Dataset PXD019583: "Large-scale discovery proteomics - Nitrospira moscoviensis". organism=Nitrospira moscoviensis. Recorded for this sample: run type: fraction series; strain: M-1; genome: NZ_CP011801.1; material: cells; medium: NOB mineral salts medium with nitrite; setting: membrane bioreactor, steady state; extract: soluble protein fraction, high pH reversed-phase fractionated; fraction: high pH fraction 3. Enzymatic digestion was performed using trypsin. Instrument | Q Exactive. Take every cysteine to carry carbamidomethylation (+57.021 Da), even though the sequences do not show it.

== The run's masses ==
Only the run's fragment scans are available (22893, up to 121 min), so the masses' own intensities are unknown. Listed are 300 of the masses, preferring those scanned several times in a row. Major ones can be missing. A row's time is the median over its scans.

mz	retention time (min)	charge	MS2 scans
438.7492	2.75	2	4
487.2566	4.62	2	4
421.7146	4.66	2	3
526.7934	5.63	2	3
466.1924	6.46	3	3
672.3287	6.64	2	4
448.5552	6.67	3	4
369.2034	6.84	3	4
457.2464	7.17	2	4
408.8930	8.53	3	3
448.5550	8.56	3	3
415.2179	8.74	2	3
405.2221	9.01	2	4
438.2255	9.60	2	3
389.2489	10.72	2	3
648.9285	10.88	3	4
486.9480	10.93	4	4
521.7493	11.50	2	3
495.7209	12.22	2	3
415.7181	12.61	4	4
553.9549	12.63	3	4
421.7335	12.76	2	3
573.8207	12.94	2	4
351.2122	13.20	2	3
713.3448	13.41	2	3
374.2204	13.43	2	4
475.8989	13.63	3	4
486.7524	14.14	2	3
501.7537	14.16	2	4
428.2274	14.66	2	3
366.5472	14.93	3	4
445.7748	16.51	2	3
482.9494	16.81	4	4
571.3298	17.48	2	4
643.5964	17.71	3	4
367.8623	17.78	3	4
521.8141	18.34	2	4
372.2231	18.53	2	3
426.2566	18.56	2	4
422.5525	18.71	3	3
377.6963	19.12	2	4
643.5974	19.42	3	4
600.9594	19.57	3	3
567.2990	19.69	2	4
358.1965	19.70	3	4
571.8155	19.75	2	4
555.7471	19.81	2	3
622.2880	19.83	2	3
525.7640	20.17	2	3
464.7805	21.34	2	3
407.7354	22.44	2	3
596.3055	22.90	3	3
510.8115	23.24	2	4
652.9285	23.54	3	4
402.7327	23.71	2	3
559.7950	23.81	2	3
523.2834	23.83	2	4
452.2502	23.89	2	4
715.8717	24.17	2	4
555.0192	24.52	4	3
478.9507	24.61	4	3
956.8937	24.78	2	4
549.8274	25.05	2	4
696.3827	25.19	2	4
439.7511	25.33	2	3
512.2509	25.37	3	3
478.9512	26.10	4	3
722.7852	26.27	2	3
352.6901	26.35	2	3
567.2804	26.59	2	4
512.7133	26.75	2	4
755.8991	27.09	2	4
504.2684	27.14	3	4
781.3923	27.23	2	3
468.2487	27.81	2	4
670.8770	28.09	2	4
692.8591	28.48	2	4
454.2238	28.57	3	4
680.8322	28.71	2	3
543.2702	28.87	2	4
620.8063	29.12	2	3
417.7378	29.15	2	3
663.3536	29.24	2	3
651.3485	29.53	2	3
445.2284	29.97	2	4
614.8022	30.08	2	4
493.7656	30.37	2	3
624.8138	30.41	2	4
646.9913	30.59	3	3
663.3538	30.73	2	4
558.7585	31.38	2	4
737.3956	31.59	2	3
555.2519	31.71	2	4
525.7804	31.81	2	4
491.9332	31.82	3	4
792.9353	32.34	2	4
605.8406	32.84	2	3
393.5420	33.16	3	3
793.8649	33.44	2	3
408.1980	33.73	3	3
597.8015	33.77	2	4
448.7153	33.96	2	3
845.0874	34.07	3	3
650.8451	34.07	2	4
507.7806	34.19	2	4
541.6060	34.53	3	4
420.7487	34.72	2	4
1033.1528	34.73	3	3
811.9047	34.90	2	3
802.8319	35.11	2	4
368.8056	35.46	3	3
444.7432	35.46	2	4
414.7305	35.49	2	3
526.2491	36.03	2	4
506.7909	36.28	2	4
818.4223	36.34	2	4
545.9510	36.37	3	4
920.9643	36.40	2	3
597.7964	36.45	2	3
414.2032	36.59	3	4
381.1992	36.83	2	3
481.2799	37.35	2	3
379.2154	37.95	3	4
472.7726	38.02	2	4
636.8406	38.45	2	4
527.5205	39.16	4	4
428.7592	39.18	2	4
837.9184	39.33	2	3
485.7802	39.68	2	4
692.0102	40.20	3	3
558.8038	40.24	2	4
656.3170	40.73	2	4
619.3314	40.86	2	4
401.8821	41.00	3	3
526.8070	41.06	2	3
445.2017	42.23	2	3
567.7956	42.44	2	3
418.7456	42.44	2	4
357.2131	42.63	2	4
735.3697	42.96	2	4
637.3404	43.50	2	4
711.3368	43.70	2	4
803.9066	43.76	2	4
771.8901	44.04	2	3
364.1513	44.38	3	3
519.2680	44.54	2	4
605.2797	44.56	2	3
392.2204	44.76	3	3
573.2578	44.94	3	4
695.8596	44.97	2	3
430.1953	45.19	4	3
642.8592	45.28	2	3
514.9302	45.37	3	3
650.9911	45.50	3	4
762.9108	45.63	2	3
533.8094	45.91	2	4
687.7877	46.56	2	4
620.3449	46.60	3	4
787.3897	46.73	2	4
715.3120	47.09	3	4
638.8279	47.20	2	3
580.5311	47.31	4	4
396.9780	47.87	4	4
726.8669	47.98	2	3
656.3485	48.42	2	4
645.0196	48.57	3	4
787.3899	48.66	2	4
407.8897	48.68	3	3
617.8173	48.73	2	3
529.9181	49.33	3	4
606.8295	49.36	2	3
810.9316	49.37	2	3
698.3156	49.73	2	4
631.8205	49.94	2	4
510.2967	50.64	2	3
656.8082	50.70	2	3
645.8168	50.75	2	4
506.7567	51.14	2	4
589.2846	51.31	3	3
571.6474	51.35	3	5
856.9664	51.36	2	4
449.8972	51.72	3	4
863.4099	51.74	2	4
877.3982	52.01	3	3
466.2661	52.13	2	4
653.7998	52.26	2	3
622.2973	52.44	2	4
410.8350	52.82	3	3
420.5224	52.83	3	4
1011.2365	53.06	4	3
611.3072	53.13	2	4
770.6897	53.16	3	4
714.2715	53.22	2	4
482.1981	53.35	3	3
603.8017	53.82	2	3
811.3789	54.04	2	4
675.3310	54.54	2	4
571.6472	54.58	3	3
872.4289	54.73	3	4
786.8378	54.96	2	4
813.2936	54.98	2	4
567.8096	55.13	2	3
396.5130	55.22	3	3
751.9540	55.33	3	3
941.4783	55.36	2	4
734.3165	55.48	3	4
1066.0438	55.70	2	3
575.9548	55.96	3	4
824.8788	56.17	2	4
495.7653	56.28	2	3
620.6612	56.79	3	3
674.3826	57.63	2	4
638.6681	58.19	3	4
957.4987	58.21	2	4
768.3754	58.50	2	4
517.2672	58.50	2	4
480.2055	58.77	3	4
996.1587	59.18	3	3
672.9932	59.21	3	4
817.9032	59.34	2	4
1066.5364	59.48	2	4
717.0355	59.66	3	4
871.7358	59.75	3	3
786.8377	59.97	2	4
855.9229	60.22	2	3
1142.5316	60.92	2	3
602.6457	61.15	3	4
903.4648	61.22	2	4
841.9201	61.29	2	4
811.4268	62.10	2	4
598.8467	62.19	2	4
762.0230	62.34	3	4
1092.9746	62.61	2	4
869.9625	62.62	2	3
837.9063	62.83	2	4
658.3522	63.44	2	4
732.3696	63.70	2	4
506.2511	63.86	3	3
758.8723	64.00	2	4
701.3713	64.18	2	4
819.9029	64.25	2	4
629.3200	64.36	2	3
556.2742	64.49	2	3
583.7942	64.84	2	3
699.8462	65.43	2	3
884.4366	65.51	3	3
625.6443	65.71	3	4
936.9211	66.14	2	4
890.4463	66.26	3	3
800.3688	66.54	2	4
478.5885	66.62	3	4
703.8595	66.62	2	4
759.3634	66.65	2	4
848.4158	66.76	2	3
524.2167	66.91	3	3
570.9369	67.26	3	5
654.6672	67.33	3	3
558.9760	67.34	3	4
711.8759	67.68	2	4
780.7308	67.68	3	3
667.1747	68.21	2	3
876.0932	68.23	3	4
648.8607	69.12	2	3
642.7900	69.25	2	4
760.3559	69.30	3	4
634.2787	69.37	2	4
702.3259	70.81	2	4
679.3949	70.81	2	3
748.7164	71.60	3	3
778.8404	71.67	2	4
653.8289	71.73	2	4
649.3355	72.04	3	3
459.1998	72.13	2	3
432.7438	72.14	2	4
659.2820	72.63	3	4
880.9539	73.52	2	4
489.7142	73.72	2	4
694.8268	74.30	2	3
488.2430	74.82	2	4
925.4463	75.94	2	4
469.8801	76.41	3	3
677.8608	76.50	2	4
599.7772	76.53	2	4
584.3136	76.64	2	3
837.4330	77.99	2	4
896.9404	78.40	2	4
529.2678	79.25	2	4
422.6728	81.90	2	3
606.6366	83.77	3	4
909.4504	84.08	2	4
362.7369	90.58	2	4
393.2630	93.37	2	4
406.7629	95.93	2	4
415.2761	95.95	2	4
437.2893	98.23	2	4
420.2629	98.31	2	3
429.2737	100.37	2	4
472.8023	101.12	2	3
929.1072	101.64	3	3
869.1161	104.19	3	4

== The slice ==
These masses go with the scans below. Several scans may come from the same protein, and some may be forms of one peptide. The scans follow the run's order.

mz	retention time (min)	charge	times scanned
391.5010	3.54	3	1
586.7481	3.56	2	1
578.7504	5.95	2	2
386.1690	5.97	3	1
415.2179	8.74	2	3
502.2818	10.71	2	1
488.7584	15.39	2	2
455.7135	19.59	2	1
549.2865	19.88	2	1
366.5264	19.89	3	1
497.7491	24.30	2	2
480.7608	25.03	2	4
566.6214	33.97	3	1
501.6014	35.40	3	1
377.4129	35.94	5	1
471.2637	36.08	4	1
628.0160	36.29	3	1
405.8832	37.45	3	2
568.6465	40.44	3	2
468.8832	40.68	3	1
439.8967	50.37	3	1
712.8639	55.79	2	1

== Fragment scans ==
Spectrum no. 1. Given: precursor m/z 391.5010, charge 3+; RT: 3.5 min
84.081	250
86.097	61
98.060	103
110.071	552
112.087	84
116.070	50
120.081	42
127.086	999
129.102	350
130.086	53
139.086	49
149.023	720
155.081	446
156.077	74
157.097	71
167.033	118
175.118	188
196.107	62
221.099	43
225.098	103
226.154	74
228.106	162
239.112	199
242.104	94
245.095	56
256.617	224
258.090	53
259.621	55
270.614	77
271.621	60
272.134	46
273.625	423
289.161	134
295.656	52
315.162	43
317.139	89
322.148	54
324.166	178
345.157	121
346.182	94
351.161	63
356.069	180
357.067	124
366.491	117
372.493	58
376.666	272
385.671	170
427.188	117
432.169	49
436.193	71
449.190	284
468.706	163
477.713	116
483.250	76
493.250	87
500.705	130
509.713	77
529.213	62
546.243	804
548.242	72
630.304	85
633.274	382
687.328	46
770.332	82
Plausible peptides: {"GPM(+15.99)THSPCNR": "99%"}
Protein: Putative NiFe hydrogenase small subunit (hupS, A0A088NA13)
Identified fragments:
| m/z | ion |
|---|---|
| 127.086 | a2 |
| 546.243 | y4 |
| 110.071 | H immonium |
| 155.081 | b2 |
| 273.625 | y4^2+ |
| 633.274 | y5 |
| 449.190 | y3 |
| 376.666 | y6-H2O^2+ |
| 239.112 | internal-TH |
| 175.118 | y1 |
| 385.671 | y6^2+ |
| 289.161 | y2 |
| 500.705 | y8-H2O^2+ |
| 427.188 | y7-H2O^2+ |
| 477.713 | y8-CH4SO^2+ |
| 225.098 | y3^2+ |
| 317.139 | y5^2+ |
| 112.087 | R-NH3 immonium |
| 770.332 | y6 |
| 270.614 | b5^2+ |
| 509.713 | y8^2+ |
| 436.193 | y7^2+ |
| 529.213 | y4-NH3 |
| 372.493 | y9^3+ |
| 245.095 | internal-PM(+15.99) |
| 322.148 | internal-HSP |
| 258.090 | internal-PC |
| 432.169 | y3-NH3 |
| 272.134 | y2-NH3 |

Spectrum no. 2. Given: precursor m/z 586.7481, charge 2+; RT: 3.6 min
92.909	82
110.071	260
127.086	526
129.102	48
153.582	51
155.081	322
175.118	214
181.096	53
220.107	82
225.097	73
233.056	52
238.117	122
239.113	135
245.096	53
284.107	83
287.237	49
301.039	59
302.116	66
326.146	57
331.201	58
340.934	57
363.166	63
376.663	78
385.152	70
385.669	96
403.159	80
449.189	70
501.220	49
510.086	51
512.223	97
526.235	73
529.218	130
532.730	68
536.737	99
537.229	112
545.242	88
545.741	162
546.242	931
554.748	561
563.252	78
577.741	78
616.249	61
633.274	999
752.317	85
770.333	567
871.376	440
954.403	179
The same neutral mass as scan 1, in a different charge state and at about the same time. Shared peaks include that scan's b2, y1, y3, y4, y5, y6 and y6^2+.
Plausible peptides: {"GPM(+15.99)THSPCNR": "99%"}
Protein: Putative NiFe hydrogenase small subunit (hupS, A0A088NA13)
Identified fragments:
| m/z | ion |
|---|---|
| 633.274 | y5 |
| 546.242 | y4 |
| 770.333 | y6 |
| 554.748 | prec-CH4SO^2+ |
| 127.086 | a2 |
| 871.376 | y7 |
| 155.081 | b2 |
| 110.071 | H immonium |
| 175.118 | y1 |
| 239.113 | internal-TH |
| 529.218 | y4-NH3 |
| 238.117 | b3-CH4SO |
| 385.669 | y6^2+ |
| 752.317 | y6-H2O |
| 284.107 | b3-H2O |
| 403.159 | b4 |
| 577.741 | prec-H2O^2+ |
| 376.663 | y6-H2O^2+ |
| 563.252 | b6-CH4SO |
| 225.097 | internal-HS |
| 449.189 | y3 |
| 385.152 | b4-H2O |
| 302.116 | b3 |
| 616.249 | y5-NH3 |
| 326.146 | internal-THS |
| 245.096 | internal-PM(+15.99) |

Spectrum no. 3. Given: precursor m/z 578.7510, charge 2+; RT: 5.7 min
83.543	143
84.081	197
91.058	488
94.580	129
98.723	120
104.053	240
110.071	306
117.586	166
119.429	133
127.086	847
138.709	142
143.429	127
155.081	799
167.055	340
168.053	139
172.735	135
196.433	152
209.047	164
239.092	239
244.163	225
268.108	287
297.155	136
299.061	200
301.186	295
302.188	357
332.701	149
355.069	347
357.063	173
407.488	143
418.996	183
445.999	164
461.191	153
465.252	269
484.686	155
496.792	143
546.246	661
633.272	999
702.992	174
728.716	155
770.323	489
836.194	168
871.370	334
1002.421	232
Compared with scan 1, the neutral mass is about 15.99 Da lighter. Recurring here: that scan's b2, y4, y5 and y6.
Plausible peptides: {"GPMTHSPCNR": "99%"}
Protein: Putative NiFe hydrogenase small subunit (hupS, A0A088NA13)
Identified fragments:
| m/z | ion |
|---|---|
| 633.272 | y5 |
| 127.086 | a2 |
| 155.081 | b2 |
| 546.246 | y4 |
| 770.323 | y6 |
| 871.370 | y7 |
| 110.071 | H immonium |
| 268.108 | b3-H2O |
| 104.053 | M immonium |
| 1002.421 | y8 |

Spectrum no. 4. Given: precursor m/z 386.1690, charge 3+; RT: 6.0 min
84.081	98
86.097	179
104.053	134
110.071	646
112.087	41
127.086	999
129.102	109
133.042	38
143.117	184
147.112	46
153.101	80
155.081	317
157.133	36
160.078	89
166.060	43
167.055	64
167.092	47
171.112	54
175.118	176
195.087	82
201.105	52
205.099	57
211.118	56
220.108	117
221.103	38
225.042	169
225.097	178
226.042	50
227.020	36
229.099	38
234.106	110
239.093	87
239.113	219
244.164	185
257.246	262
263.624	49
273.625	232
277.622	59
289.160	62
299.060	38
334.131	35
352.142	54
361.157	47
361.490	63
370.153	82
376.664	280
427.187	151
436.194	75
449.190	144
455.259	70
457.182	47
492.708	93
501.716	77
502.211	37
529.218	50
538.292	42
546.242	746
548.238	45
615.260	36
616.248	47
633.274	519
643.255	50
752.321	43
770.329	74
The same neutral mass as scan 3, at another charge and at about the same time. Shared peaks include scan 3's b2, y4, y5 and y6.
Plausible peptides: {"GPMTHSPCNR": "99%"}
Protein: Putative NiFe hydrogenase small subunit (hupS, A0A088NA13)
Identified fragments:
| m/z | ion |
|---|---|
| 127.086 | a2 |
| 546.242 | y4 |
| 110.071 | H immonium |
| 633.274 | y5 |
| 155.081 | b2 |
| 376.664 | y6-H2O^2+ |
| 273.625 | y4^2+ |
| 239.113 | internal-TH |
| 225.097 | y3^2+ |
| 175.118 | y1 |
| 427.187 | y7-H2O^2+ |
| 449.190 | y3 |
| 104.053 | M immonium |
| 492.708 | y8-H2O^2+ |
| 370.153 | internal-MTH |
| 501.716 | y8^2+ |
| 436.194 | y7^2+ |
| 770.329 | y6 |
| 289.160 | y2 |
| 211.118 | internal-TH-CO |
| 352.142 | internal-MTH-H2O |
| 201.105 | internal-PM-CO |
| 529.218 | y4-NH3 |
| 457.182 | internal-MTHS |
| 616.248 | y5-NH3 |
| 752.321 | y6-H2O |
| 112.087 | R-NH3 immonium |
| 133.042 | C(cam) immonium |
| 221.103 | internal-TH-H2O |
| 229.099 | internal-PM |
| 615.260 | y5-H2O |

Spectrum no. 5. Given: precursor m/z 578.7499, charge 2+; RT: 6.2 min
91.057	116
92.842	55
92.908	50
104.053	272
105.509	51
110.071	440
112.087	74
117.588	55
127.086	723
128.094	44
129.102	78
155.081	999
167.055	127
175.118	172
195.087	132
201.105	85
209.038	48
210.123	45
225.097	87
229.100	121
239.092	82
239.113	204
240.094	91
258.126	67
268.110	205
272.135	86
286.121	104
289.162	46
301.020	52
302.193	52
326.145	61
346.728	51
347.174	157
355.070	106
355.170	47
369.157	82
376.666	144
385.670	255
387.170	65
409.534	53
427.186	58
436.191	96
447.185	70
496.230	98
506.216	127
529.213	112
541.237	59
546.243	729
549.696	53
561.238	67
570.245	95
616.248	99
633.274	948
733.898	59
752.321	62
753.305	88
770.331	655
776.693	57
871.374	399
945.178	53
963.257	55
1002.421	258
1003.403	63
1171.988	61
Same neutral mass as scan 4, in a different charge state and at about the same time. Shared peaks include scan 4's b2, y1, y2, y4, y5, y6 and y7^2+.
Plausible peptides: {"GPMTHSPCNR": "99%"}
Protein: Putative NiFe hydrogenase small subunit (hupS, A0A088NA13)
Identified fragments:
| m/z | ion |
|---|---|
| 155.081 | b2 |
| 633.274 | y5 |
| 546.243 | y4 |
| 127.086 | a2 |
| 770.331 | y6 |
| 110.071 | H immonium |
| 871.374 | y7 |
| 104.053 | M immonium |
| 1002.421 | y8 |
| 385.670 | y6^2+ |
| 268.110 | b3-H2O |
| 239.113 | internal-TH |
| 175.118 | y1 |
| 376.666 | y6-H2O^2+ |
| 506.216 | b5-H2O |
| 229.100 | internal-PM |
| 529.213 | y4-NH3 |
| 286.121 | b3 |
| 616.248 | y5-NH3 |
| 436.191 | y7^2+ |
| 753.305 | y6-NH3 |
| 225.097 | internal-HS |
| 272.135 | y2-NH3 |
| 201.105 | internal-PM-CO |
| 369.157 | b4-H2O |
| 112.087 | R-NH3 immonium |
| 258.126 | a3 |
| 387.170 | b4 |
| 752.321 | y6-H2O |
| 326.145 | internal-THS |
| 541.237 | y9-H2O^2+ |
| 427.186 | y7-H2O^2+ |
| 289.162 | y2 |

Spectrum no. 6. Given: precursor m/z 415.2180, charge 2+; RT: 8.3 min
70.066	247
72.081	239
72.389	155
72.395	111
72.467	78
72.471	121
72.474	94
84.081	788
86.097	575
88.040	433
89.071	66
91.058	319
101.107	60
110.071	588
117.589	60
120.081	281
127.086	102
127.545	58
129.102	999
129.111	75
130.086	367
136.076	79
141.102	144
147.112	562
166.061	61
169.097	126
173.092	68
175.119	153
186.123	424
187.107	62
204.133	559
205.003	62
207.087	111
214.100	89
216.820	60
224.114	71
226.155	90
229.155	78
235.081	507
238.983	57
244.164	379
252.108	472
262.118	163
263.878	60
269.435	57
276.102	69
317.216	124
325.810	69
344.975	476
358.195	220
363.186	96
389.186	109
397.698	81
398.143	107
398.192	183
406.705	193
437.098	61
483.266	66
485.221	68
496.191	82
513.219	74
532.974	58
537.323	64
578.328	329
Plausible peptides: {"NHGGFLGK": "99%"}
Protein: Putative NiFe hydrogenase small subunit (hupS, A0A088NA13)
Identified fragments:
| m/z | ion |
|---|---|
| 129.102 | y1-H2O |
| 84.081 | K-NH3 immonium |
| 110.071 | H immonium |
| 86.097 | L/I immonium |
| 147.112 | y1 |
| 204.133 | y2 |
| 235.081 | b2-NH3 |
| 252.108 | b2 |
| 186.123 | y2-H2O |
| 130.086 | y1-NH3 |
| 578.328 | y6 |
| 120.081 | F immonium |
| 358.195 | y7^2+ |
| 406.705 | prec-NH3^2+ |
| 262.118 | internal-GGF |
| 317.216 | y3 |
| 496.191 | b5-NH3 |
| 513.219 | b5 |
| 224.114 | a2 |
| 485.221 | a5 |
| 187.107 | y2-NH3 |
| 101.107 | K immonium |

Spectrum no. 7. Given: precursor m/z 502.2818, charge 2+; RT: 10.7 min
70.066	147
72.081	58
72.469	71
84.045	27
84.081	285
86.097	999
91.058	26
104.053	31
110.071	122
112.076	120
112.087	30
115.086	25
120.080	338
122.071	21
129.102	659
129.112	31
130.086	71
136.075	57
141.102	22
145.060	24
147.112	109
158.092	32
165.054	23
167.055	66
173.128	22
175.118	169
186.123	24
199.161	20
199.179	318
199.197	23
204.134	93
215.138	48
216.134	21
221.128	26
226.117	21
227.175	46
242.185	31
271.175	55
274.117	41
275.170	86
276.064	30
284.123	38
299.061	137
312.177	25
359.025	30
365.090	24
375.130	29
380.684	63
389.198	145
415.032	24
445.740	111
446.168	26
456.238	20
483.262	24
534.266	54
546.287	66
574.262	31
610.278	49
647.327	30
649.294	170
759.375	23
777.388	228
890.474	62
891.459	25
Plausible peptides: {"ILKDCVAGK": "99%"}
Protein: Putative NiFe hydrogenase small subunit (hupS, A0A088NA13)
Identified fragments:
| m/z | ion |
|---|---|
| 86.097 | L/I immonium |
| 129.102 | y1-H2O |
| 199.179 | a2 |
| 84.081 | K-NH3 immonium |
| 777.388 | y7 |
| 649.294 | y6 |
| 389.198 | y7^2+ |
| 445.740 | y8^2+ |
| 147.112 | y1 |
| 204.134 | y2 |
| 275.170 | y3 |
| 130.086 | y1-NH3 |
| 380.684 | y7-NH3^2+ |
| 890.474 | y8 |
| 72.081 | V immonium |
| 534.266 | y5 |
| 227.175 | b2 |
| 242.185 | internal-LK |
| 276.064 | internal-DC |
| 375.130 | internal-DCV |
| 446.168 | internal-DCVA |
| 186.123 | y2-H2O |
| 759.375 | y7-H2O |

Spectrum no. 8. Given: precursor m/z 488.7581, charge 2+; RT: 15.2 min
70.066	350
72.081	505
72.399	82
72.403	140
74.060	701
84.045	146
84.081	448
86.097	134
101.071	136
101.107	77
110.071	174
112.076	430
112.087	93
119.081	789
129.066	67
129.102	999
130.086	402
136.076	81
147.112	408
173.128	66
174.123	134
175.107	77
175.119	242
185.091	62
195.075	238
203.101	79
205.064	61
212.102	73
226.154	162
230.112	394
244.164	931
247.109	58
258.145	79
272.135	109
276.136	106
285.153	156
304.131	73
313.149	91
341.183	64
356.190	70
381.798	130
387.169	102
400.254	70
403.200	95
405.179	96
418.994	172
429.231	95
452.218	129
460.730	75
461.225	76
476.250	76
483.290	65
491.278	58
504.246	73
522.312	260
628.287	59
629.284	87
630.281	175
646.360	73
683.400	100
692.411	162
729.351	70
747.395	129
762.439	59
Plausible peptides: {"TQTVM(+15.99)GVPK": "99%"}
Protein: Putative NiFe hydrogenase small subunit (hupS, A0A088NA13)
Identified fragments:
| m/z | ion |
|---|---|
| 129.102 | y1-H2O |
| 244.164 | y2 |
| 74.060 | a1 |
| 72.081 | V immonium |
| 84.081 | K-NH3 immonium |
| 147.112 | y1 |
| 130.086 | y1-NH3 |
| 230.112 | b2 |
| 70.066 | P immonium |
| 226.154 | y2-H2O |
| 84.045 | Q-NH3 immonium |
| 101.071 | Q immonium |
| 683.400 | y7-CH4SO |
| 405.179 | internal-TVM(+15.99)G |
| 403.200 | internal-VM(+15.99)GV |
| 429.231 | y8-H2O^2+ |
| 313.149 | b3-H2O |
| 101.107 | K immonium |
| 212.102 | b2-H2O |
| 646.360 | y6 |
| 304.131 | internal-VM(+15.99)G |
| 400.254 | y4 |
| 483.290 | y5-CH4SO |

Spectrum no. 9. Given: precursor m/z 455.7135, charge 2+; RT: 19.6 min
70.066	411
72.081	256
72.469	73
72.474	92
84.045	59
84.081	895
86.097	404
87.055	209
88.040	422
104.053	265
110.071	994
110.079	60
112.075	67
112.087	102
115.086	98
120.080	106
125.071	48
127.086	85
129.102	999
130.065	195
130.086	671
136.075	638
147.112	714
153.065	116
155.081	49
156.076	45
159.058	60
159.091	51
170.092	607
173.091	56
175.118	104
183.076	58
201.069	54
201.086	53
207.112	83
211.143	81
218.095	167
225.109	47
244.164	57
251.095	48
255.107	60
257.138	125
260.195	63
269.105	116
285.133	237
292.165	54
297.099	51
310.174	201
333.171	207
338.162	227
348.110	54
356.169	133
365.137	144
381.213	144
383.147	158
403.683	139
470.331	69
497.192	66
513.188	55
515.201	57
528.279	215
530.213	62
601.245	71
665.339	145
Plausible peptides: {"NMHFAYK": "99%"}
Protein: Putative NiFe hydrogenase small subunit (hupS, A0A088NA13)
Identified fragments:
| m/z | ion |
|---|---|
| 129.102 | y1-H2O |
| 110.071 | H immonium |
| 84.081 | K-NH3 immonium |
| 147.112 | y1 |
| 130.086 | y1-NH3 |
| 136.075 | Y immonium |
| 104.053 | M immonium |
| 285.133 | internal-HF |
| 528.279 | y4 |
| 87.055 | a1 |
| 333.171 | y5^2+ |
| 310.174 | y2 |
| 218.095 | a2 |
| 383.147 | b3 |
| 665.339 | y5 |
| 381.213 | y3 |
| 365.137 | b3-H2O |
| 356.169 | internal-HFA |
| 257.138 | internal-HF-CO |
| 269.105 | internal-MH |
| 120.080 | F immonium |
| 601.245 | b5 |
| 530.213 | b4 |
| 513.188 | b4-NH3 |
| 292.165 | y2-H2O |

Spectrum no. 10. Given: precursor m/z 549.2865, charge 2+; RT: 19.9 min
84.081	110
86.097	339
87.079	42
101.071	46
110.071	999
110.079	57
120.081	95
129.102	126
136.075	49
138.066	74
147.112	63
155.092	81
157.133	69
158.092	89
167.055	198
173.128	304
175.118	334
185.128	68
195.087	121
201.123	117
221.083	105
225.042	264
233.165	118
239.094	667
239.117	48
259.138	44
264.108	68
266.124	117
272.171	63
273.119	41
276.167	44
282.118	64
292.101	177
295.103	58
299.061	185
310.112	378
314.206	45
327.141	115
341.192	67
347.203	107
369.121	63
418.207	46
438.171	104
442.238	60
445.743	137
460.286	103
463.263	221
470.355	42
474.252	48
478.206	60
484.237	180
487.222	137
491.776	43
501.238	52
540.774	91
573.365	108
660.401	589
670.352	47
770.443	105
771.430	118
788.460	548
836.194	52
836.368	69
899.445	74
Plausible peptides: {"DGHQSLLATR": "99%"}
Protein: Pyruvate carboxylase subunit B (pycB, A0A0K2G978)
Identified fragments:
| m/z | ion |
|---|---|
| 110.071 | H immonium |
| 660.401 | y6 |
| 788.460 | y7 |
| 310.112 | b3 |
| 86.097 | L/I immonium |
| 175.118 | y1 |
| 173.128 | internal-SL-CO |
| 463.263 | y8^2+ |
| 292.101 | b3-H2O |
| 195.087 | internal-GH |
| 771.430 | y7-NH3 |
| 201.123 | internal-SL |
| 266.124 | internal-HQ |
| 573.365 | y5 |
| 347.203 | y3 |
| 770.443 | y7-H2O |
| 438.171 | b4 |
| 460.286 | y4 |
| 540.774 | prec-NH3^2+ |
| 158.092 | y1-NH3 |
| 157.133 | internal-LA-CO |
| 185.128 | internal-LA |
| 282.118 | a3 |
| 101.071 | Q immonium |
| 314.206 | internal-SLL |
| 276.167 | y2 |
| 259.138 | y2-NH3 |
| 491.776 | y9^2+ |

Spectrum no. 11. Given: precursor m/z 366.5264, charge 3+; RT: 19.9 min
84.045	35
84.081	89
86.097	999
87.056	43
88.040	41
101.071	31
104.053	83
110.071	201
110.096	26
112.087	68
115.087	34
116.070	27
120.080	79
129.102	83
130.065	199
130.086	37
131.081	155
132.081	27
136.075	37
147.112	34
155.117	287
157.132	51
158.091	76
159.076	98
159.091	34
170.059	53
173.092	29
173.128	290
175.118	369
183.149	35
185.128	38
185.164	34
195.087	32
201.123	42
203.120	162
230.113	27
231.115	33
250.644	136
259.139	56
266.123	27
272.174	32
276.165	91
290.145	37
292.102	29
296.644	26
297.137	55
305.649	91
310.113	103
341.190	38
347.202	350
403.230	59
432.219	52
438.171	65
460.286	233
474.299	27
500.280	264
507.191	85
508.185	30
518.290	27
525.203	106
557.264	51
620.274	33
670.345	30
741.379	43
The same neutral mass as scan 10, in a different charge state and at about the same time. Shared peaks include scan 10's b3, b4, y1, y2, y3 and y4.
Plausible peptides: {"DGHQSLLATR": "99%"}
Protein: Pyruvate carboxylase subunit B (pycB, A0A0K2G978)
Identified fragments:
| m/z | ion |
|---|---|
| 86.097 | L/I immonium |
| 175.118 | y1 |
| 347.202 | y3 |
| 173.128 | internal-SL-CO |
| 460.286 | y4 |
| 110.071 | H immonium |
| 525.203 | b5 |
| 310.113 | b3 |
| 276.165 | y2 |
| 507.191 | b5-H2O |
| 158.091 | y1-NH3 |
| 112.087 | R-NH3 immonium |
| 438.171 | b4 |
| 259.139 | y2-NH3 |
| 157.132 | internal-LA-CO |
| 201.123 | internal-SL |
| 88.040 | a1 |
| 185.128 | internal-LA |
| 84.045 | Q-NH3 immonium |
| 620.274 | b6-H2O |
| 195.087 | internal-GH |
| 101.071 | Q immonium |
| 292.102 | b3-H2O |
| 173.092 | internal-AT |
| 266.123 | internal-HQ |

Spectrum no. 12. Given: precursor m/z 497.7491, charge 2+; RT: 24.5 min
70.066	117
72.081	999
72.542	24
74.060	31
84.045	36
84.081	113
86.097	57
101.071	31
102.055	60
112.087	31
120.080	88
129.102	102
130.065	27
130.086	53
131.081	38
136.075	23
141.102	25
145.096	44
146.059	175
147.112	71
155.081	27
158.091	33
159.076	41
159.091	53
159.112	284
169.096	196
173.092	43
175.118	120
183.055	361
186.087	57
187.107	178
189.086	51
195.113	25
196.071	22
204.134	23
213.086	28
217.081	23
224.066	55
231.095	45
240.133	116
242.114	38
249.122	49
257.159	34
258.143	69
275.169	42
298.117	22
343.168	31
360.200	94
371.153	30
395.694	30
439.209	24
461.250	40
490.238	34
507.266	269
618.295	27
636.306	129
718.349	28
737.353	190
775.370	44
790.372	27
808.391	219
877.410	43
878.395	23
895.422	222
Plausible peptides: {"VSATEFGQR": "99%"}
Protein: Putative NiFe hydrogenase small subunit (hupS, A0A088NA13)
Identified fragments:
| m/z | ion |
|---|---|
| 72.081 | V immonium |
| 159.112 | a2 |
| 507.266 | y4 |
| 895.422 | y8 |
| 808.391 | y7 |
| 169.096 | b2-H2O |
| 737.353 | y6 |
| 187.107 | b2 |
| 636.306 | y5 |
| 175.118 | y1 |
| 240.133 | b3-H2O |
| 360.200 | y3 |
| 120.080 | F immonium |
| 258.143 | b3 |
| 102.055 | E immonium |
| 186.087 | internal-GQ |
| 231.095 | internal-TE |
| 145.096 | internal-AT-CO |
| 173.092 | internal-AT |
| 877.410 | y8-H2O |
| 159.076 | internal-SA |
| 131.081 | internal-SA-CO |
| 84.045 | E-H2O immonium |
| 490.238 | y4-NH3 |
| 158.091 | y1-NH3 |
| 101.071 | Q immonium |
| 343.168 | y3-NH3 |
| 74.060 | T immonium |
| 112.087 | R-NH3 immonium |
| 395.694 | y7-H2O^2+ |
| 213.086 | internal-TE-H2O |
| 618.295 | y5-H2O |
| 155.081 | internal-AT-H2O |
| 439.209 | y8-H2O^2+ |
| 878.395 | y8-NH3 |

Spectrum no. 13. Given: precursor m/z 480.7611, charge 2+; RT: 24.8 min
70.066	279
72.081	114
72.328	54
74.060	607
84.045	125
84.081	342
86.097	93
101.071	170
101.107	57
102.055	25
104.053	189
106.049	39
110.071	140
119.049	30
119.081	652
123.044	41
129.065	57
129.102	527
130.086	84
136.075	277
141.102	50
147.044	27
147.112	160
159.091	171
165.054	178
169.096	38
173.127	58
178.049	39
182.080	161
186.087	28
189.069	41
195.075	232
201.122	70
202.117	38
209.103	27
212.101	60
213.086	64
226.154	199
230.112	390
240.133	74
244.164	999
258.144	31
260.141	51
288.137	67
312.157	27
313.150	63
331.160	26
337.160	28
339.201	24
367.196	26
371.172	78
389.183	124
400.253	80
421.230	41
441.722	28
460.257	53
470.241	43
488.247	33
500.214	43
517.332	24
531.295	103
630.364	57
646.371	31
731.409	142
Compared with scan 8, this peptide measures about 15.99 Da lighter. Recurring here: scan 8's b2, y1, y2 and y4. Moved by the same mass: that scan's y6 to 630.364.
Plausible peptides: {"TQTVMGVPK": "99%"}
Protein: Putative NiFe hydrogenase small subunit (hupS, A0A088NA13)
Identified fragments:
| m/z | ion |
|---|---|
| 244.164 | y2 |
| 74.060 | a1 |
| 129.102 | y1-H2O |
| 230.112 | b2 |
| 84.081 | K-NH3 immonium |
| 70.066 | P immonium |
| 226.154 | y2-H2O |
| 104.053 | M immonium |
| 101.071 | Q immonium |
| 147.112 | y1 |
| 731.409 | y7 |
| 84.045 | Q-NH3 immonium |
| 389.183 | internal-TVMG |
| 72.081 | V immonium |
| 531.295 | y5 |
| 130.086 | y1-NH3 |
| 400.253 | y4 |
| 201.122 | internal-TV |
| 288.137 | internal-VMG |
| 213.086 | b2-NH3 |
| 313.150 | b3-H2O |
| 212.101 | b2-H2O |
| 173.127 | internal-TV-CO |
| 630.364 | y6 |
| 101.107 | K immonium |
| 421.230 | y8-H2O^2+ |
| 189.069 | internal-MG |
| 202.117 | a2 |
| 331.160 | b3 |

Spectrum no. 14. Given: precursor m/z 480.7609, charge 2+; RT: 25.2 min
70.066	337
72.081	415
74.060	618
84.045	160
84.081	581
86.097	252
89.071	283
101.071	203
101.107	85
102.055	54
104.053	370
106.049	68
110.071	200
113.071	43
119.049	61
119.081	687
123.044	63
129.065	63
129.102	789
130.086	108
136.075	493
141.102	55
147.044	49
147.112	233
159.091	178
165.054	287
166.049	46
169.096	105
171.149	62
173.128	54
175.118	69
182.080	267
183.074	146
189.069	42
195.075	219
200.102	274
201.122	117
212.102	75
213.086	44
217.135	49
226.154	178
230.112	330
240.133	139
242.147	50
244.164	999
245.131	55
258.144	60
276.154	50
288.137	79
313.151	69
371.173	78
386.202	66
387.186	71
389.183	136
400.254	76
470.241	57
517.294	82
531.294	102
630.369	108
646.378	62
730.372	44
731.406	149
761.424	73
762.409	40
Same precursor as scan 13 and at about the same time. The peaks in common include that scan's b2, y1, y2, y4, y5, y6 and y7.
Plausible peptides: {"TQTVMGVPK": "99%"}
Protein: Putative NiFe hydrogenase small subunit (hupS, A0A088NA13)
Identified fragments:
| m/z | ion |
|---|---|
| 244.164 | y2 |
| 129.102 | y1-H2O |
| 74.060 | a1 |
| 84.081 | K-NH3 immonium |
| 72.081 | V immonium |
| 104.053 | M immonium |
| 70.066 | P immonium |
| 230.112 | b2 |
| 147.112 | y1 |
| 101.071 | Q immonium |
| 226.154 | y2-H2O |
| 84.045 | Q-NH3 immonium |
| 731.406 | y7 |
| 389.183 | internal-TVMG |
| 130.086 | y1-NH3 |
| 630.369 | y6 |
| 531.294 | y5 |
| 101.107 | K immonium |
| 288.137 | internal-VMG |
| 400.254 | y4 |
| 212.102 | b2-H2O |
| 313.151 | b3-H2O |
| 213.086 | b2-NH3 |

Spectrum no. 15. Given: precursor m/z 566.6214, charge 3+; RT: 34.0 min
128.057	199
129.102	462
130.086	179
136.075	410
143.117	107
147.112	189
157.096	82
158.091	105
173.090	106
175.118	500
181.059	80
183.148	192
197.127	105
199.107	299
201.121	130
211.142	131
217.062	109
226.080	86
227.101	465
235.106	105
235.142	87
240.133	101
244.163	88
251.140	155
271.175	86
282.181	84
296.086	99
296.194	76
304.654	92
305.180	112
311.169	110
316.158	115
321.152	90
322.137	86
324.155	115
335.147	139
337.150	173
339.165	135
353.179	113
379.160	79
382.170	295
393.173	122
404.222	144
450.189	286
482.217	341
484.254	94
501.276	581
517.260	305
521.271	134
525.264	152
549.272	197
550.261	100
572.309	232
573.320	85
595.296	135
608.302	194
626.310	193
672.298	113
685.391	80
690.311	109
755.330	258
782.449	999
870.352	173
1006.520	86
Plausible peptides: {"EKGDLM(+15.99)PEPLAPSAAR": "90%"}
Protein: Pyruvate carboxylase subunit B (pycB, A0A0K2G978)
Identified fragments:
| m/z | ion |
|---|---|
| 782.449 | y8 |
| 501.276 | y5 |
| 175.118 | y1 |
| 450.189 | b8-NH3^2+ |
| 572.309 | y6 |
| 626.310 | y12-NH3^2+ |
| 337.150 | b6-NH3^2+ |
| 251.140 | y5^2+ |
| 525.264 | b5-H2O |
| 404.222 | y4 |
| 324.155 | internal-PEP |
| 672.298 | b6-H2O |
| 690.311 | b6 |
| 158.091 | y1-NH3 |
| 240.133 | b2-H2O |
| 484.254 | y5-NH3 |
| 282.181 | internal-PLA |
| 685.391 | y7 |

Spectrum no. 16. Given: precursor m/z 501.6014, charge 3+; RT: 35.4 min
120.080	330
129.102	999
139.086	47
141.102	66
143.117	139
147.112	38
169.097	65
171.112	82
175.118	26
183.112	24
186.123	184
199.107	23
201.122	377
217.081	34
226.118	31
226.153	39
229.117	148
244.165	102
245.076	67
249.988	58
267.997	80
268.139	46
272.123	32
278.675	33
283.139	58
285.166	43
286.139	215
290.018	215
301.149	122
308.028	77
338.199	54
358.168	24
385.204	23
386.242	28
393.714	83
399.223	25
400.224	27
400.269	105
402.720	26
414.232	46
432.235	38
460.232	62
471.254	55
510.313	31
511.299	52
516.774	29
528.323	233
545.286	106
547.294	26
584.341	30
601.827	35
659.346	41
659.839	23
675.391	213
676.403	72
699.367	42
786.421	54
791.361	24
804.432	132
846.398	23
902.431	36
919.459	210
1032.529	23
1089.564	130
Plausible peptides: {"GKDIGLDEFQRPK": "99%"}
Protein: Putative NiFe hydrogenase small subunit (hupS, A0A088NA13)
Identified fragments:
| m/z | ion |
|---|---|
| 129.102 | y1-H2O |
| 201.122 | internal-DI-CO |
| 120.080 | F immonium |
| 528.323 | y4 |
| 286.139 | internal-DIG |
| 675.391 | y5 |
| 919.459 | y7 |
| 186.123 | b2 |
| 229.117 | internal-DI |
| 143.117 | internal-IG-CO |
| 804.432 | y6 |
| 1089.564 | y9 |
| 301.149 | b3 |
| 545.286 | y9^2+ |
| 400.269 | y3 |
| 244.165 | y2 |
| 393.714 | y6-H2O^2+ |
| 171.112 | internal-IG |
| 245.076 | internal-DE |
| 169.097 | b2-NH3 |
| 460.232 | y7^2+ |
| 283.139 | b3-H2O |
| 471.254 | b5 |
| 786.421 | y6-H2O |
| 338.199 | y5^2+ |
| 511.299 | y4-NH3 |
| 414.232 | b4 |
| 285.166 | internal-QR |
| 699.367 | b7 |
| 659.346 | y11^2+ |
| 226.153 | y2-H2O |
| 432.235 | internal-FQR |
| 147.112 | y1 |
| 902.431 | y7-NH3 |
| 601.827 | y10^2+ |
| 217.081 | internal-DE-CO |
| 510.313 | y4-H2O |
| 584.341 | b6 |
| 516.774 | y8^2+ |
| 402.720 | y6^2+ |
| 399.223 | internal-DIGL |
| 199.107 | b4-NH3^2+ |

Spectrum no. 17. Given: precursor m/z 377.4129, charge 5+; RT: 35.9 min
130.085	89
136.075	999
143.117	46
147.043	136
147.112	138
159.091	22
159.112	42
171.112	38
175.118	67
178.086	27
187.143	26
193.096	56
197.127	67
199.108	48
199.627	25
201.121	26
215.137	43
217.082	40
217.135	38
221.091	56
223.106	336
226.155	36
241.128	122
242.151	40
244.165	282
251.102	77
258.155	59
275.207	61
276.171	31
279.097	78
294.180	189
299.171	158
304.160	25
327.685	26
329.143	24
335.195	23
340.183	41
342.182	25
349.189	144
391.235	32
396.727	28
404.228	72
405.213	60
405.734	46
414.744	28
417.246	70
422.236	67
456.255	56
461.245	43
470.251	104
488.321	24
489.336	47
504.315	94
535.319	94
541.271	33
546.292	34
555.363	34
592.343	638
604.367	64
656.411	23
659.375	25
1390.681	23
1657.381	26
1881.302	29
Plausible peptides: {"TRPADRLEPELDTIKK as its M+1 isotope": "99%"}
Protein: Pyruvate carboxylase subunit B (pycB, A0A0K2G978)
Identified fragments:
| m/z | ion |
|---|---|
| 349.189 | b6^2+ |
| 147.112 | y1 |
| 241.128 | b2-NH3 |
| 470.251 | b8^2+ |
| 130.085 | y1-NH3 |
| 604.367 | y5 |
| 275.207 | y2 |
| 258.155 | b2 |
| 489.336 | y4 |
| 405.734 | b7^2+ |
| 461.245 | b8-H2O^2+ |
| 340.183 | b6-H2O^2+ |
| 541.271 | b5 |
| 414.744 | y7-H2O^2+ |
| 396.727 | b7-H2O^2+ |

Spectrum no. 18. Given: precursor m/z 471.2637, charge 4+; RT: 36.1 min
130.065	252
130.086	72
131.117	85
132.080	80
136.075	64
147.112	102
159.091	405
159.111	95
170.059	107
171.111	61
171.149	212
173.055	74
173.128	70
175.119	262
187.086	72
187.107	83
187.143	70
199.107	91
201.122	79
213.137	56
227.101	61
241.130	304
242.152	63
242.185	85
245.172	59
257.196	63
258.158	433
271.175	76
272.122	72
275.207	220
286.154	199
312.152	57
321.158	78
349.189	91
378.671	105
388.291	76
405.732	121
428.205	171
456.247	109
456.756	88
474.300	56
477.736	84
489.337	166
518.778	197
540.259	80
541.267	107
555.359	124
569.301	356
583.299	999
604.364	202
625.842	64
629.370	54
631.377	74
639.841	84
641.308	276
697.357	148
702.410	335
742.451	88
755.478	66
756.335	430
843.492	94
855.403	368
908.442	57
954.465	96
Plausible peptides: {"TRPADRLEPELDTIKK": "99%"}
Protein: Pyruvate carboxylase subunit B (pycB, A0A0K2G978)
Identified fragments:
| m/z | ion |
|---|---|
| 583.299 | b10^2+ |
| 258.158 | b2 |
| 241.130 | b2-NH3 |
| 275.207 | y2 |
| 604.364 | y5 |
| 518.778 | b9^2+ |
| 489.337 | y4 |
| 697.357 | b12^2+ |
| 405.732 | b7^2+ |
| 541.267 | b5 |
| 147.112 | y1 |
| 349.189 | b6^2+ |
| 639.841 | b11^2+ |
| 388.291 | y3 |
| 130.086 | y1-NH3 |
| 257.196 | y2-H2O |
| 245.172 | y4^2+ |
Probably co-isolated: GDVWVVDTNNHR [z=3] - b2 173.055, y1 175.119, b3 272.122, y4 540.259, y5 641.308, y6 756.335, y7 855.403, y8 954.465

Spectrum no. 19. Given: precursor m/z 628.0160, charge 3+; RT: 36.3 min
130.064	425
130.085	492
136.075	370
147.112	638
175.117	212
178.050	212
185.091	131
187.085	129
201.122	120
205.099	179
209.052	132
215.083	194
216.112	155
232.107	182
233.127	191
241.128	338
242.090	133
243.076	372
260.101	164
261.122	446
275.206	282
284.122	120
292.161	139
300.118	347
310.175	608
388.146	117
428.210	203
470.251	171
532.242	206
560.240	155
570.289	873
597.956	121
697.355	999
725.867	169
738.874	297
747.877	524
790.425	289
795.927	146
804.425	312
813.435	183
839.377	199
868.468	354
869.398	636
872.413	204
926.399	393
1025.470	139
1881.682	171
The same neutral mass as scan 18, at another charge and at about the same time. Recurring here: that scan's b12^2+, y1 and y2.
Plausible peptides: {"TRPADRLEPELDTIKK": "90%"}
Protein: Pyruvate carboxylase subunit B (pycB, A0A0K2G978)
Identified fragments:
| m/z | ion |
|---|---|
| 697.355 | b12^2+ |
| 147.112 | y1 |
| 747.877 | b13^2+ |
| 130.085 | y1-NH3 |
| 868.468 | b15^2+ |
| 241.128 | b2-NH3 |
| 804.425 | b14^2+ |
| 738.874 | b13-H2O^2+ |
| 275.206 | y2 |
| 470.251 | b8^2+ |
| 284.122 | internal-PAD |

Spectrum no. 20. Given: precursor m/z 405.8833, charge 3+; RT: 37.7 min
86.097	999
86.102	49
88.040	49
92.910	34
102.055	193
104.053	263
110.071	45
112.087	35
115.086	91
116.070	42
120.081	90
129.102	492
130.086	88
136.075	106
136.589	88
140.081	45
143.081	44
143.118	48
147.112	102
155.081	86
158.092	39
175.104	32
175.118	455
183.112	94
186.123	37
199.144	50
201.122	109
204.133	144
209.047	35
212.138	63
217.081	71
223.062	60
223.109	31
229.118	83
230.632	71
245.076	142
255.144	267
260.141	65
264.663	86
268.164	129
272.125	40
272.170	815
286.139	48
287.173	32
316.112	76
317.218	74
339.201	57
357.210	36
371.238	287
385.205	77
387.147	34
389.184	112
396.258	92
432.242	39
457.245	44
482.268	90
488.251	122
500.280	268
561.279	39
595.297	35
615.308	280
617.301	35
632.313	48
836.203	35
Plausible peptides: {"MKEVLDEVPR": "98%"}
Protein: Pyruvate carboxylase subunit B (pycB, A0A0K2G978)
Identified fragments:
| m/z | ion |
|---|---|
| 86.097 | L/I immonium |
| 272.170 | y2 |
| 175.118 | y1 |
| 371.238 | y3 |
| 615.308 | y5 |
| 500.280 | y4 |
| 255.144 | y2-NH3 |
| 104.053 | M immonium |
| 102.055 | E immonium |
| 245.076 | internal-DE |
| 488.251 | b4 |
| 389.184 | b3 |
| 201.122 | internal-EV-CO |
| 482.268 | y4-H2O |
| 136.589 | y2^2+ |
| 229.118 | internal-EV |
| 217.081 | internal-DE-CO |
| 260.141 | b2 |
| 339.201 | internal-KEV-H2O |
| 88.040 | D immonium |
| 158.092 | y1-NH3 |
| 186.123 | y3^2+ |
| 357.210 | internal-KEV |
| 112.087 | R-NH3 immonium |

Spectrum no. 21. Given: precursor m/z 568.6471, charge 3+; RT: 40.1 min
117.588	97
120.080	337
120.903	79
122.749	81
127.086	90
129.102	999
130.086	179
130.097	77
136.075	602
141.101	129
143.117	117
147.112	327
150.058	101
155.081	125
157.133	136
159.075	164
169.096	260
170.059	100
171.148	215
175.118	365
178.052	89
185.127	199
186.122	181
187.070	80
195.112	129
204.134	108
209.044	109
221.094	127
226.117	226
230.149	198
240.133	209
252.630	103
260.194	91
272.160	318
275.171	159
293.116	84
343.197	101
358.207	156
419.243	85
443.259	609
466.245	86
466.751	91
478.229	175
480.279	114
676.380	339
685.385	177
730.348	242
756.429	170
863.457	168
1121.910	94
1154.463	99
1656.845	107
Plausible peptides: {"TKQPGPPELAIEPAAGK": "99%"}
Protein: Pyruvate carboxylase subunit B (pycB, A0A0K2G978)
Identified fragments:
| m/z | ion |
|---|---|
| 129.102 | y1-H2O |
| 443.259 | y5 |
| 147.112 | y1 |
| 240.133 | internal-PAA |
| 230.149 | b2 |
| 186.122 | y2-H2O |
| 130.086 | y1-NH3 |
| 685.385 | y7 |
| 478.229 | internal-PGPPE |
| 756.429 | y8 |
| 275.171 | y3 |
| 358.207 | b3 |
| 204.134 | y2 |
| 343.197 | y7^2+ |
| 466.751 | b9-NH3^2+ M+1 |
| 466.245 | b9-NH3^2+ |

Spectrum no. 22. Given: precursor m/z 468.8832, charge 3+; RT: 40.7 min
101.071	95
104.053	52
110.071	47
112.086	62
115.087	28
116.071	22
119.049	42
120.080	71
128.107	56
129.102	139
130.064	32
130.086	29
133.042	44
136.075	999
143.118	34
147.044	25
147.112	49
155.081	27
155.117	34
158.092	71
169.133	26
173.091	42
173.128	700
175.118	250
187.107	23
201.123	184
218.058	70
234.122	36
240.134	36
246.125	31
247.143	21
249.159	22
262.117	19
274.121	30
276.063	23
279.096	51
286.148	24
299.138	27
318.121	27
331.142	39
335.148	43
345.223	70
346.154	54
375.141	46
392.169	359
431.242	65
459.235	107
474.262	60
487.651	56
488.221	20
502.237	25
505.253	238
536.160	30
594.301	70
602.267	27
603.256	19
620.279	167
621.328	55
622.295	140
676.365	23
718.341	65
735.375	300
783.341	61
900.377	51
Plausible peptides: {"KGCLYYDLGCR": "99%"}
Protein: Putative NiFe hydrogenase small subunit (hupS, A0A088NA13)
Identified fragments:
| m/z | ion |
|---|---|
| 136.075 | Y immonium |
| 392.169 | y3 |
| 175.118 | y1 |
| 505.253 | y4 |
| 620.279 | y5 |
| 622.295 | b5 |
| 459.235 | b4 |
| 158.092 | y1-NH3 |
| 218.058 | internal-GC |
| 594.301 | a5 |
| 431.242 | a4 |
| 112.086 | R-NH3 immonium |
| 783.341 | y6 |
| 346.154 | b3 |
| 279.096 | internal-YD |
| 375.141 | y3-NH3 |
| 133.042 | C(cam) immonium |
| 335.148 | y2 |
| 331.142 | internal-GCL |
| 246.125 | internal-CL-CO |
| 274.121 | internal-CL |
| 318.121 | y2-NH3 |
| 602.267 | y5-H2O |
| 488.221 | y4-NH3 |
| 603.256 | y5-NH3 |
Probably co-isolated: TVNFEGLR [z=2] - b2 201.123, y3 345.223, y4 474.262, y5 621.328, y6 735.375

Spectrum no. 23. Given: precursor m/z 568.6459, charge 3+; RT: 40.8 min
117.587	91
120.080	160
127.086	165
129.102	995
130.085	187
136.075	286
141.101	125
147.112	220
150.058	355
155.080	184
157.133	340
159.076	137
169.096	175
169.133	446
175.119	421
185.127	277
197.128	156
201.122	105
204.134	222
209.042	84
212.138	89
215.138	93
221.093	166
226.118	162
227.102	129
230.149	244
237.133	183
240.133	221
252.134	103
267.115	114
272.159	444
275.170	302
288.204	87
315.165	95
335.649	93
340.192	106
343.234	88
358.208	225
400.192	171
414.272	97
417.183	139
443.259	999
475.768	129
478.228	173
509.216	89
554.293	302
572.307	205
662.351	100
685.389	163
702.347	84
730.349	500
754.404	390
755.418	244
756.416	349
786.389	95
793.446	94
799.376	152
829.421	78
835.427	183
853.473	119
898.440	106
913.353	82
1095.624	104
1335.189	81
The same precursor as scan 21. The peaks in common include that scan's b2, b3, y1, y2, y3, y5, y7 and y8.
Plausible peptides: {"TKQPGPPELAIEPAAGK": "99%"}
Protein: Pyruvate carboxylase subunit B (pycB, A0A0K2G978)
Identified fragments:
| m/z | ion |
|---|---|
| 443.259 | y5 |
| 129.102 | y1-H2O |
| 756.416 | y8 |
| 275.170 | y3 |
| 554.293 | y6-H2O |
| 230.149 | b2 |
| 358.208 | b3 |
| 204.134 | y2 |
| 240.133 | internal-PAA |
| 147.112 | y1 |
| 572.307 | y6 |
| 130.085 | y1-NH3 |
| 835.427 | b8 |
| 478.228 | internal-PGPPE |
| 685.389 | y7 |
| 340.192 | b3-H2O |
| 252.134 | internal-PGP |
| 212.138 | b2-H2O |

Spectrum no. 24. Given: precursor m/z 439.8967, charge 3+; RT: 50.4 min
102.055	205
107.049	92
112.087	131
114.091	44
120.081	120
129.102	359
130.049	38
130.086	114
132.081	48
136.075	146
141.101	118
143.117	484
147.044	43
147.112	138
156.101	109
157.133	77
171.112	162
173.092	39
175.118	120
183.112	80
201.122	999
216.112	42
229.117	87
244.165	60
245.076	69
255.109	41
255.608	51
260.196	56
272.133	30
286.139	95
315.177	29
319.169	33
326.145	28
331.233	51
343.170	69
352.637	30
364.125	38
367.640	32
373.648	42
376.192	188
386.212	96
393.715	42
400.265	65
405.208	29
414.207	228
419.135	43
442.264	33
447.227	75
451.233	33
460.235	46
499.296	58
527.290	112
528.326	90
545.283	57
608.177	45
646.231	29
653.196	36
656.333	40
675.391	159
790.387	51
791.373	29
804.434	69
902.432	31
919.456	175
Against scan 16, this peptide measures about 185.11 Da lighter. Recurring here: that scan's y2, y3, y4, y5, y6, y7, y7^2+ and y9^2+. Moved by the same mass: that scan's b4 to 229.117 (b2 here), b5 to 286.139 (b3 here).
Plausible peptides: {"DIGLDEFQRPK": "99%"}
Protein: Putative NiFe hydrogenase small subunit (hupS, A0A088NA13)
Identified fragments:
| m/z | ion |
|---|---|
| 201.122 | a2 |
| 129.102 | y1-H2O |
| 102.055 | E immonium |
| 919.456 | y7 |
| 675.391 | y5 |
| 147.112 | y1 |
| 112.087 | R-NH3 immonium |
| 120.081 | F immonium |
| 130.086 | y1-NH3 |
| 286.139 | b3 |
| 528.326 | y4 |
| 229.117 | b2 |
| 804.434 | y6 |
| 400.265 | y3 |
| 244.165 | y2 |
| 545.283 | y9^2+ |
| 460.235 | y7^2+ |
| 393.715 | y6-H2O^2+ |
| 451.233 | y7-H2O^2+ |
| 902.432 | y7-NH3 |

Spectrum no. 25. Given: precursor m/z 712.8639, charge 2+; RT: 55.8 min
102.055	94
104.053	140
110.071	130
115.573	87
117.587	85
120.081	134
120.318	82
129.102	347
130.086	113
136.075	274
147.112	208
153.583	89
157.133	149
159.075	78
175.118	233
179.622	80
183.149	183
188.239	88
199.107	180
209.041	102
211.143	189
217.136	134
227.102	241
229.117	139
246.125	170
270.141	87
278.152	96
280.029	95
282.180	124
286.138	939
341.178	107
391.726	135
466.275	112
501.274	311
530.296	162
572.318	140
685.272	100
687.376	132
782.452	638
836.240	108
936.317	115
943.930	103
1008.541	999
Compared with scan 15, this peptide measures about 273.13 Da lighter. Shared peaks include scan 15's y1, y5, y6 and y8.
Plausible peptides: {"GDLMPEPLAPSAAR": "90%"}
Protein: Pyruvate carboxylase subunit B (pycB, A0A0K2G978)
Identified fragments:
| m/z | ion |
|---|---|
| 1008.541 | y10 |
| 286.138 | b3 |
| 782.452 | y8 |
| 501.274 | y5 |
| 227.102 | internal-PE |
| 175.118 | y1 |
| 211.143 | internal-PL |
| 183.149 | internal-PL-CO |
| 199.107 | internal-PE-CO |
| 104.053 | M immonium |
| 572.318 | y6 |
| 229.117 | internal-DL |
| 391.726 | y8^2+ |
| 282.180 | internal-PLA |
| 102.055 | E immonium |
| 159.075 | internal-SA |

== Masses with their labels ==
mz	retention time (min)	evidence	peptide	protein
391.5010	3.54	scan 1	GPM(+15.99)THSPCNR	hupS
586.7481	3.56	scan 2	GPM(+15.99)THSPCNR	hupS
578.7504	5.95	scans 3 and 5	GPMTHSPCNR	hupS
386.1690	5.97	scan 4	GPMTHSPCNR	hupS
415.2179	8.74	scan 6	NHGGFLGK	hupS
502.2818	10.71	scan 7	ILKDCVAGK	hupS
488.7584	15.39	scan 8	TQTVM(+15.99)GVPK	hupS
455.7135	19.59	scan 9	NMHFAYK	hupS
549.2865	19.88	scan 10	DGHQSLLATR	pycB
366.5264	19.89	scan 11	DGHQSLLATR	pycB
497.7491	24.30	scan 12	VSATEFGQR	hupS
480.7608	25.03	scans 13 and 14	TQTVMGVPK	hupS
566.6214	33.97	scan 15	EKGDLM(+15.99)PEPLAPSAAR	pycB
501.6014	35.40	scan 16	GKDIGLDEFQRPK	hupS
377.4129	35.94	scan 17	TRPADRLEPELDTIKK as its M+1 isotope	pycB
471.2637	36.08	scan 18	TRPADRLEPELDTIKK	pycB
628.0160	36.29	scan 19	TRPADRLEPELDTIKK	pycB
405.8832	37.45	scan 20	MKEVLDEVPR	pycB
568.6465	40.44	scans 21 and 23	TKQPGPPELAIEPAAGK	pycB
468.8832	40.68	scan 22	KGCLYYDLGCR	hupS
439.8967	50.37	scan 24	DIGLDEFQRPK	hupS
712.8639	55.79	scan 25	GDLMPEPLAPSAAR	pycB

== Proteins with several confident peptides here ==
- Scans 1, 2, 3, 4, 5, 6, 7, 8, 9, 12, 13, 14, 16, 22 and 24: 9 peptides of Putative NiFe hydrogenase small subunit (hupS, A0A088NA13). These scans cover residues 55-63, 138-145, 180-192, 206-242 and 279-287 of its 320 residues.
- Scans 10, 11, 15, 17, 18, 19, 20, 21, 23 and 25: 6 peptides of Pyruvate carboxylase subunit B (pycB, A0A0K2G978). These scans cover residues 27-43, 54-63, 358-367, 438-453 and 483-498 of its 651 residues.